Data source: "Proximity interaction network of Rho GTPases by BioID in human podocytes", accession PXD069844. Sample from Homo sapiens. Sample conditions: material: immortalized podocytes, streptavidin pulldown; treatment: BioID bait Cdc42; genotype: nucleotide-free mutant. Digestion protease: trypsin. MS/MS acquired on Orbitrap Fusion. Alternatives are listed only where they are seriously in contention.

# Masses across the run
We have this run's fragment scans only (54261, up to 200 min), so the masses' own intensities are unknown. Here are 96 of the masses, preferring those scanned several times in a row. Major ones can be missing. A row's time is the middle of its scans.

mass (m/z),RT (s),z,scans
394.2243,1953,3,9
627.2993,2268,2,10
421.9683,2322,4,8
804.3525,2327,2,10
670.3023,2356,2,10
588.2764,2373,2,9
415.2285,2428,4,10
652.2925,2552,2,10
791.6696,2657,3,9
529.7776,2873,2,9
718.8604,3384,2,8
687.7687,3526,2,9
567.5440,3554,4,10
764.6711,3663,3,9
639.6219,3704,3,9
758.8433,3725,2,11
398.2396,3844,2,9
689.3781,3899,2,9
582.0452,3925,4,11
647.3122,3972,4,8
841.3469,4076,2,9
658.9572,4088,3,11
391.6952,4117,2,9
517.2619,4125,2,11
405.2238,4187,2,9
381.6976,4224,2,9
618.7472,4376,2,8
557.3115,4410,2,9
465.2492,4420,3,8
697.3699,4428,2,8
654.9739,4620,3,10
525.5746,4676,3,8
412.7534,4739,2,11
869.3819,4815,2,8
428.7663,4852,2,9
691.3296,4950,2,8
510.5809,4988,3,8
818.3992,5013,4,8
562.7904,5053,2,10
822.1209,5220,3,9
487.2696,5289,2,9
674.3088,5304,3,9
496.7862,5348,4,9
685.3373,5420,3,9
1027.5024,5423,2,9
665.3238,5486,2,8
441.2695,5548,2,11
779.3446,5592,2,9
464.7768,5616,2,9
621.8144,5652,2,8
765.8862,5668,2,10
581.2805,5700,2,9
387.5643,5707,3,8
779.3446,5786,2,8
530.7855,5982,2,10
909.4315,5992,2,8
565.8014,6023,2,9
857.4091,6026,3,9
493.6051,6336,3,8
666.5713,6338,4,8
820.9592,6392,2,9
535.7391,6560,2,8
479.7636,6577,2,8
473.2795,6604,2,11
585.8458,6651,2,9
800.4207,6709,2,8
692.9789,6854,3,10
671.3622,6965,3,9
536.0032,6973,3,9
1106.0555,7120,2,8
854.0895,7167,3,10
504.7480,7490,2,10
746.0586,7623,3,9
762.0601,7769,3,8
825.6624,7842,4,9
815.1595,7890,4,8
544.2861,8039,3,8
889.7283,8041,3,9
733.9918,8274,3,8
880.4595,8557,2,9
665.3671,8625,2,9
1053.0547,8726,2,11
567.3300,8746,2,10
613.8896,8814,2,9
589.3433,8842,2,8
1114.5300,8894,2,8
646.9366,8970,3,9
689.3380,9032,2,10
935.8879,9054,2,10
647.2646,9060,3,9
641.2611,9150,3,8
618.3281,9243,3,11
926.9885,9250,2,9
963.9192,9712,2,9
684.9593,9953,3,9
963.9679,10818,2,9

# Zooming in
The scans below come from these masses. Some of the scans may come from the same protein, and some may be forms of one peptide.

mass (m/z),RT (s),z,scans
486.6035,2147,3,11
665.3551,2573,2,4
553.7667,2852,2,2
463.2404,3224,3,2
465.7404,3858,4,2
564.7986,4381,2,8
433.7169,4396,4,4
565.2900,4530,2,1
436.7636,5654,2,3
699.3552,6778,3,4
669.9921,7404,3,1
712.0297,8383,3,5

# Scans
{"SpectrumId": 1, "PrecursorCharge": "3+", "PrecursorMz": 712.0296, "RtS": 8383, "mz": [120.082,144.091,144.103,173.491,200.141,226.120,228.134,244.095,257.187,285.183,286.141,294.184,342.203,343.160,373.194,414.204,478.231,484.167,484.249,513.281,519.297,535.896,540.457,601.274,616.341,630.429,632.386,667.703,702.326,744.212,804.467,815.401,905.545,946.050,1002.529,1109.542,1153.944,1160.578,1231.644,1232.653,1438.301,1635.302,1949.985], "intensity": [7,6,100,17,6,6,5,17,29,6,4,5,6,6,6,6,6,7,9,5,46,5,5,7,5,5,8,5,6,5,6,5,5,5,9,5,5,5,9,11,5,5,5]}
Assignment: YYHQVTRAVLGDDPQLMK (low)
Source protein: TAF6-like RNA polymerase II p300/CBP-associated factor-associated factor 65 kDa subunit 6L (TAF6L, Q9Y6J9), if the peptide is right
Peak assignments: 519.297 y4, 616.341 y5, 1231.644 b10, 1232.653 b10 13C

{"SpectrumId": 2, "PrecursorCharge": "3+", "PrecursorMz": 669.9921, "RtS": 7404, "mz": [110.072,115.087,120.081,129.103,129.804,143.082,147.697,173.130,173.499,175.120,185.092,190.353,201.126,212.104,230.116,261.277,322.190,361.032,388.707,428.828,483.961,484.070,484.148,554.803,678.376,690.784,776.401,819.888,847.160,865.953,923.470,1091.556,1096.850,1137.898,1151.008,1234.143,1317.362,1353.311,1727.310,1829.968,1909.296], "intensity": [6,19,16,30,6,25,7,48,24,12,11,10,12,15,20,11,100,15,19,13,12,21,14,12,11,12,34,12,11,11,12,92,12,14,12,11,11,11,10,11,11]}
Assignment: AASLGC[+58.0055]NNKPAFPELDFR (high)
Source protein: Nucleotidyltransferase MB21D2 (MB21D2, Q8IYB1)
Peak assignments: 115.087 a2, 120.081 immonium F, 143.082 b2, 173.130 internal SL-CO, 175.120 y1, 201.126 internal SL, 212.104 b3-H2O, 230.116 b3, 322.190 y2, 388.707 y6^2, 776.401 y6, 923.470 y7, 1091.556 y9

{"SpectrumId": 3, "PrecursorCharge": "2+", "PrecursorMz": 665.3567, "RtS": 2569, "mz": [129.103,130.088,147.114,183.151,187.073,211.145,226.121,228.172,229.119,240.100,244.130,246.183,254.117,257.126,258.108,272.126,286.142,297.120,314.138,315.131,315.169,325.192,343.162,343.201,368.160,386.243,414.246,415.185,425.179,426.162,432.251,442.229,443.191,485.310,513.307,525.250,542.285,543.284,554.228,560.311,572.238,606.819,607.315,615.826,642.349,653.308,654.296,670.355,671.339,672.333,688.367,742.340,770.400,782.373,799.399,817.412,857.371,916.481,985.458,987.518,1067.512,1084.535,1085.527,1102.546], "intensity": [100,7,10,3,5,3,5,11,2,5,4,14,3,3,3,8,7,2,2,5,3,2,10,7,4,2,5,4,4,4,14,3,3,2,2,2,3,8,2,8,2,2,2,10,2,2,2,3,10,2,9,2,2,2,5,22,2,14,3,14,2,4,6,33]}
Assignment: VKDAVEQQGEVK (very high)
Source protein: Cell growth-regulating nucleolar protein (LYAR, Q9NX58)
Peak assignments: 129.103 y1-H2O, 130.088 y1-NH3, 147.114 y1, 187.073 internal DA, 211.145 b2-NH3, 228.172 b2, 229.119 internal VE, 240.100 internal EQ-H2O, 244.130 internal KD, 246.183 y2, 257.126 internal QQ, 258.108 internal EQ, 286.142 internal DAV, 297.120 internal QGE-H2O, 315.131 internal QGE, 315.169 internal KDA, 325.192 b3-H2O, 343.201 b3, 415.185 internal DAVE, 432.251 y4, 443.191 internal EQQG, 485.310 a5, 513.307 b5, 543.284 y5-NH3, 560.311 y5, 606.819 y11-H2O^2, 607.315 y11-NH3^2, 615.826 y11^2, 642.349 b6, 670.355 y6-H2O, 671.339 y6-NH3, 688.367 y6, 799.399 y7-H2O, 817.412 y7, 916.481 y8, 987.518 y9, 1067.512 b10-NH3, 1084.535 b10, 1085.527 y10-NH3, 1102.546 y10

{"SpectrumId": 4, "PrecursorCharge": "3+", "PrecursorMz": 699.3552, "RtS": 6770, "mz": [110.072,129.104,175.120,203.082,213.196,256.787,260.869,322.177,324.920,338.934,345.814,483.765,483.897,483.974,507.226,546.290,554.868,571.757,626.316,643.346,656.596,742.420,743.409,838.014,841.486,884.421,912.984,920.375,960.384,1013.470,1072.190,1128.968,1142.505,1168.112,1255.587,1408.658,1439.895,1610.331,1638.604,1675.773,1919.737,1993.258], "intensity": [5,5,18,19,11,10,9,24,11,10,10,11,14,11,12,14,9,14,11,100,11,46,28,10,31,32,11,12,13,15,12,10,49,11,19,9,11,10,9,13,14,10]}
Assignment: LGRPSEEDEELVVPELER (high)
Source protein: A disintegrin and metalloproteinase with thrombospondin motifs 1 (ADAMTS1, Q9UHI8)
Peak assignments: 175.120 y1, 322.177 y5^2, 507.226 b9^2, 546.290 y4, 571.757 b10^2, 626.316 y5-NH3, 643.346 y5, 742.420 y6, 841.486 y7, 884.421 b8, 1013.470 b9, 1142.505 b10, 1255.587 b11

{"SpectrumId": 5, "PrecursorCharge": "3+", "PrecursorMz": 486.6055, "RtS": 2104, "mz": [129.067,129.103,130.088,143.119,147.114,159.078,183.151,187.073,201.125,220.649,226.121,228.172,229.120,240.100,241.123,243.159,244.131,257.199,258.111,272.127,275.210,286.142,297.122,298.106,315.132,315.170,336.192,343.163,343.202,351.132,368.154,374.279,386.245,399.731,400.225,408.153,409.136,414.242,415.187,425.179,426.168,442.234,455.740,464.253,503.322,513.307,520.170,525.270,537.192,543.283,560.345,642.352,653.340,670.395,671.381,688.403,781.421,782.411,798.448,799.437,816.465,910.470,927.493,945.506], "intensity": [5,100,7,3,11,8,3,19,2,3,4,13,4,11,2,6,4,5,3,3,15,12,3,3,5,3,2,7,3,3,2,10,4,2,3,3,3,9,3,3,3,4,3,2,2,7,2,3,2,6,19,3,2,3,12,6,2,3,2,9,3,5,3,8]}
Against scan 3, this peptide measures about 128.10 Da heavier. Recurring here: that scan's b2, b3, b5, b6 and y1. Shifted by that mass: scan 3's y2 to 374.279 (y3 here), y4 to 560.345 (y5 here), y5 to 688.403 (y6 here), y6 to 816.465 (y7 here), y7 to 945.506 (y8 here).
Assignment: VKDAVEQQGEVKK (very high)
Source protein: Cell growth-regulating nucleolar protein (LYAR, Q9NX58)
Peak assignments: 129.103 y1-H2O, 130.088 y1-NH3, 147.114 y1, 228.172 b2, 243.159 y4-H2O^2, 257.199 y2-H2O, 275.210 y2, 286.142 internal DAV, 297.122 internal QGE-H2O, 315.132 internal QGE, 315.170 internal KDA, 336.192 y6-NH3^2, 343.202 b3, 374.279 y3, 386.245 a4, 399.731 y7-H2O^2, 400.225 y7-NH3^2, 414.242 b4, 415.187 internal DAVE, 464.253 y8-H2O^2, 503.322 y4, 513.307 b5, 560.345 y5, 642.352 b6, 670.395 y6-H2O, 671.381 y6-NH3, 688.403 y6, 798.448 y7-H2O, 799.437 y7-NH3, 816.465 y7, 927.493 y8-H2O, 945.506 y8

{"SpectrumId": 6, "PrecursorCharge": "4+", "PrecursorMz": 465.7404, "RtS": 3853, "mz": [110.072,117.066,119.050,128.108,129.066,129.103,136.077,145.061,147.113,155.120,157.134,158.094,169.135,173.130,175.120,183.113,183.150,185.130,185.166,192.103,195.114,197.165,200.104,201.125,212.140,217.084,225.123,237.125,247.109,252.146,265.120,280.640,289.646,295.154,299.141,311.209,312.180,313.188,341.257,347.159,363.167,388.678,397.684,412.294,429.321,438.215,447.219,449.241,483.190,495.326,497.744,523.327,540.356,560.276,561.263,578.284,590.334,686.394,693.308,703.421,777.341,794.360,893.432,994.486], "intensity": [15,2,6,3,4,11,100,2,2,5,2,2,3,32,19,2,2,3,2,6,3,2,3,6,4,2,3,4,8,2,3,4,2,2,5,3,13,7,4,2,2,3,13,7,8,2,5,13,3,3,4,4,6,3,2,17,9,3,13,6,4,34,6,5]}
Assignment: KVLAQYYTVTDEHHR (very high)
Source protein: Cell growth-regulating nucleolar protein (LYAR, Q9NX58)
Peak assignments: 110.072 immonium H, 136.077 immonium Y, 157.134 internal LA-CO, 158.094 y1-NH3, 173.130 internal TV-CO, 175.120 y1, 183.113 internal TV-H2O, 185.130 internal LA, 200.104 internal AQ, 201.125 internal TV, 217.084 internal TD, 225.123 y3^2, 237.125 internal YT-CO, 247.109 internal YT-H2O, 265.120 internal YT, 280.640 y4-H2O^2, 289.646 y4^2, 295.154 y2-NH3, 312.180 y2, 313.188 internal LAQ, 341.257 b3, 347.159 y5^2, 363.167 internal AQY, 388.678 y6-H2O^2, 397.684 y6^2, 412.294 b4, 438.215 y7-H2O^2, 447.219 y7^2, 449.241 y3, 483.190 internal TDEH, 497.744 y8^2, 523.327 b5-NH3, 540.356 b5, 560.276 y4-H2O, 561.263 y4-NH3, 578.284 y4, 686.394 b6-NH3, 693.308 y5, 703.421 b6, 777.341 y6-NH3, 794.360 y6, 893.432 y7, 994.486 y8

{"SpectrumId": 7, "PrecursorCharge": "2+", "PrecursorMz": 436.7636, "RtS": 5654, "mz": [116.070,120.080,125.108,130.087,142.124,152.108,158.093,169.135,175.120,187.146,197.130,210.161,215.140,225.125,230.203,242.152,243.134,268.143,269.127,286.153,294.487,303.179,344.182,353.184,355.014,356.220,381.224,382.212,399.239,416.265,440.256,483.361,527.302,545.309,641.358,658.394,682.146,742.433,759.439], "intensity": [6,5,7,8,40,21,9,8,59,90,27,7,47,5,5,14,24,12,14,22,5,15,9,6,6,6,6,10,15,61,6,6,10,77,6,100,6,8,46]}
Assignment: LTLELQR (very high)
Source protein: Nucleotidyltransferase MB21D2 (MB21D2, Q8IYB1)
Peak assignments: 158.093 y1-NH3, 175.120 y1, 187.146 a2, 197.130 b2-H2O, 215.140 b2, 225.125 internal LE-H2O, 242.152 internal LQ, 243.134 internal LE, 286.153 y2-NH3, 303.179 y2, 344.182 internal TLE, 356.220 internal LEL, 399.239 y3-NH3, 416.265 y3, 527.302 y4-H2O, 545.309 y4, 658.394 y5, 759.439 y6

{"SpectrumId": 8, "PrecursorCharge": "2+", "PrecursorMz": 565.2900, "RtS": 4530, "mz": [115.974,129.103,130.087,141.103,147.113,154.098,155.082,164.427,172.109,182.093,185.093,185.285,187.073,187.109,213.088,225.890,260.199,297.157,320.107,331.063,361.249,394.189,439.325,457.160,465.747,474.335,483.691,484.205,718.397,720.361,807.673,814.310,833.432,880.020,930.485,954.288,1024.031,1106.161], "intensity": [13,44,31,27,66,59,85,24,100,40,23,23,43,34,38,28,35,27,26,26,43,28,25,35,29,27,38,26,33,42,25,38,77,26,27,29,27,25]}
Assignment: QAPDN[+0.9840]EITIK (high)
Source protein: Cell growth-regulating nucleolar protein (LYAR, Q9NX58)
Peak assignments: 129.103 y1-H2O, 130.087 y1-NH3, 147.113 y1, 172.109 a2, 182.093 b2-H2O, 260.199 y2, 297.157 b3, 361.249 y3, 457.160 internal PDN[+0.9840]E, 465.747 y8^2, 474.335 y4, 718.397 y6, 833.432 y7, 930.485 y8

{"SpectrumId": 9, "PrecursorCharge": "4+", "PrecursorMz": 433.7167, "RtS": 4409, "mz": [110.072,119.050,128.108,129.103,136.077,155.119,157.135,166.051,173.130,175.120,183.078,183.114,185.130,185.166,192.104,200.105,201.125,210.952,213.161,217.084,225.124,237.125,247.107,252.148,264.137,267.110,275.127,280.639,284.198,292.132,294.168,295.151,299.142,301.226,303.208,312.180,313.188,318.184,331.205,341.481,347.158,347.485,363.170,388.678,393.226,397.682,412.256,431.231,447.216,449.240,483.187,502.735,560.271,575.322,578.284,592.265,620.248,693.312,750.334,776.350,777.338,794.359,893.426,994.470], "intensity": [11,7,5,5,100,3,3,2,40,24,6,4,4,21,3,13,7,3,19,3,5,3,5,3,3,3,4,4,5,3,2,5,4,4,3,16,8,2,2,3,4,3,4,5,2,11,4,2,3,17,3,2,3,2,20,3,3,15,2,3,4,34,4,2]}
Relative to scan 6, the neutral mass is about 128.09 Da lighter. Shared peaks include that scan's y4, y5, y5^2, y6, y6^2, y7, y7^2 and y8. Shifted by that mass: that scan's b3 to 213.161 (b2 here), b4 to 284.198 (b3 here), b5 to 412.256 (b4 here), b6 to 575.322 (b5 here).
Assignment: VLAQYYTVTDEHHR (very high)
Source protein: Cell growth-regulating nucleolar protein (LYAR, Q9NX58)
Peak assignments: 110.072 immonium H, 136.077 immonium Y, 157.135 internal LA-CO, 173.130 internal TV-CO, 175.120 y1, 183.114 internal TV-H2O, 185.130 internal LA, 185.166 a2, 200.105 internal AQ, 201.125 internal TV, 213.161 b2, 217.084 internal TD, 225.124 y3^2, 264.137 internal QY-CO, 267.110 internal EH, 275.127 internal HH, 280.639 y4-H2O^2, 284.198 b3, 292.132 internal QY, 294.168 y2-H2O, 295.151 y2-NH3, 312.180 y2, 313.188 internal LAQ, 347.158 y5^2, 363.170 internal AQY, 388.678 y6-H2O^2, 397.682 y6^2, 412.256 b4, 431.231 y3-H2O, 447.216 y7^2, 449.240 y3, 483.187 internal TDEH, 560.271 y4-H2O, 575.322 b5, 578.284 y4, 693.312 y5, 776.350 y6-H2O, 777.338 y6-NH3, 794.359 y6, 893.426 y7, 994.470 y8

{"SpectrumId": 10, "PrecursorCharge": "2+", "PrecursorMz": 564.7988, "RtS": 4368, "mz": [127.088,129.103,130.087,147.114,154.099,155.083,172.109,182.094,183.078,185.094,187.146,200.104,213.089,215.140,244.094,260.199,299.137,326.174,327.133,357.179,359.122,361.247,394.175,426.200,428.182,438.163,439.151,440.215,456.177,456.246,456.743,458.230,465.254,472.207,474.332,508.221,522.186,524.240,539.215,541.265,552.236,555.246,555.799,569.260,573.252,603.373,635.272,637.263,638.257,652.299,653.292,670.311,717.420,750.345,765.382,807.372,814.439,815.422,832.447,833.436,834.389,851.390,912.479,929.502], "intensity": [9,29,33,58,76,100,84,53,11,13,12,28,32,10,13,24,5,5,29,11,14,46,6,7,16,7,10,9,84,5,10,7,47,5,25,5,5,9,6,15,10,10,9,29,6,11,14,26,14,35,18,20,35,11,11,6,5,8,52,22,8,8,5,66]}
Against scan 8, this peptide measures about 0.98 Da lighter. Shared peaks include that scan's y1, y2, y3 and y4. Moved by the same mass, divided by the ion's charge: that scan's y6 to 717.420, y7 to 832.447, y8 to 929.502, y8^2 to 465.254.
Assignment: QAPDNEITIK (very high)
Source protein: Cell growth-regulating nucleolar protein (LYAR, Q9NX58)
Peak assignments: 129.103 y1-H2O, 130.087 y1-NH3, 147.114 y1, 172.109 a2, 182.094 b2-H2O, 183.078 b2-NH3, 185.094 internal PD-CO, 187.146 internal IT-CO, 200.104 b2, 213.089 internal PD, 215.140 internal IT, 244.094 internal NE, 260.199 y2, 327.133 internal PDN, 357.179 internal NEI, 359.122 internal DNE, 361.247 y3, 394.175 b4-H2O, 456.177 internal PDNE, 456.246 y8-H2O^2, 456.743 y8-NH3^2, 458.230 internal NEIT, 465.254 y8^2, 472.207 internal DNEI, 474.332 y4, 508.221 b5-H2O, 555.799 parent-H2O^2, 569.260 internal PDNEI, 603.373 y5, 637.263 b6-H2O, 670.311 internal PDNEIT, 717.420 y6, 750.345 b7-H2O, 814.439 y7-H2O, 815.422 y7-NH3, 832.447 y7, 851.390 b8-H2O, 912.479 y8-NH3, 929.502 y8

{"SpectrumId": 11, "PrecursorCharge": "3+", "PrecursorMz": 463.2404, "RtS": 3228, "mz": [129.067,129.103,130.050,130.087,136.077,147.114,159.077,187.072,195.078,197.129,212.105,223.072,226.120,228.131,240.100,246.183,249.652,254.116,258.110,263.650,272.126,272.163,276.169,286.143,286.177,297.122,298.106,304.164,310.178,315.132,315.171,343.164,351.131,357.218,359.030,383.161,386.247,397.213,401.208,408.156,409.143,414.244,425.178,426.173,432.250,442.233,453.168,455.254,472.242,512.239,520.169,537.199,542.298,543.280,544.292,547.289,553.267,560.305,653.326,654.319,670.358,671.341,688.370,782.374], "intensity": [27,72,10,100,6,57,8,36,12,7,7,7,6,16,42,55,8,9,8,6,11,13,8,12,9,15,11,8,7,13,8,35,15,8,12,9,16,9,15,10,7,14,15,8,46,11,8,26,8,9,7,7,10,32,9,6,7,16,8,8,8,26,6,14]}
Relative to scan 3, this peptide measures about 58.00 Da heavier. Shared peaks include scan 3's y1, y2, y4, y5 and y6. Moved by the same mass: scan 3's b2 to 286.177, b3 to 401.208.
Assignment: VK[+58.0055]DAVEQQGEVK (moderate)
Source protein: Cell growth-regulating nucleolar protein (LYAR, Q9NX58), if the peptide is right
Peak assignments: 129.103 y1-H2O, 130.087 y1-NH3, 147.114 y1, 246.183 y2, 286.143 internal DAV, 286.177 b2, 297.122 internal QGE-H2O, 315.132 internal QGE, 357.218 y3-H2O, 401.208 b3, 414.244 y4-H2O, 432.250 y4, 472.242 b4, 542.298 y5-H2O, 543.280 y5-NH3, 560.305 y5, 670.358 y6-H2O, 671.341 y6-NH3, 688.370 y6

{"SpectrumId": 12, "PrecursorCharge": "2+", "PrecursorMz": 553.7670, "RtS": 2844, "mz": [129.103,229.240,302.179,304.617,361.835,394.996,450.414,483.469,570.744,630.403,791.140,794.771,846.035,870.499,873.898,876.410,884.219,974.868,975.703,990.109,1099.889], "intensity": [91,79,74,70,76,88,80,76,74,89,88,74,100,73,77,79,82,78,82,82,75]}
Assignment: unassigned

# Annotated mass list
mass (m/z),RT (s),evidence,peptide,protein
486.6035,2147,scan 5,VKDAVEQQGEVKK,LYAR
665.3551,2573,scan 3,VKDAVEQQGEVK,LYAR
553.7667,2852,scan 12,not assigned,-
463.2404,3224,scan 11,VK[+58.0055]DAVEQQGEVK (uncertain),"LYAR, if the peptide is right"
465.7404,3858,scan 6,KVLAQYYTVTDEHHR,LYAR
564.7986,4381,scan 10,QAPDNEITIK,LYAR
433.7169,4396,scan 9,VLAQYYTVTDEHHR,LYAR
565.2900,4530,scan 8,QAPDN[+0.9840]EITIK,LYAR
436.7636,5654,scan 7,LTLELQR,MB21D2
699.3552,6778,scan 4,LGRPSEEDEELVVPELER,ADAMTS1
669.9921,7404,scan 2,AASLGC[+58.0055]NNKPAFPELDFR,MB21D2
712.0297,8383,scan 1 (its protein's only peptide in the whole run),YYHQVTRAVLGDDPQLMK (only a guess),"TAF6L, if the peptide is right (rests on one peptide)"

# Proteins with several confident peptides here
- Scans 2 and 7: 2 peptides of Nucleotidyltransferase MB21D2 (MB21D2, Q8IYB1). These scans cover residues 11-28 and 424-430 of its 491 residues.
- Scans 3, 5, 6, 8, 9 and 10: 5 peptides of Cell growth-regulating nucleolar protein (LYAR, Q9NX58). These scans cover residues 174-186, 321-330 and 335-349 of its 379 residues. Scan 11 may belong here too.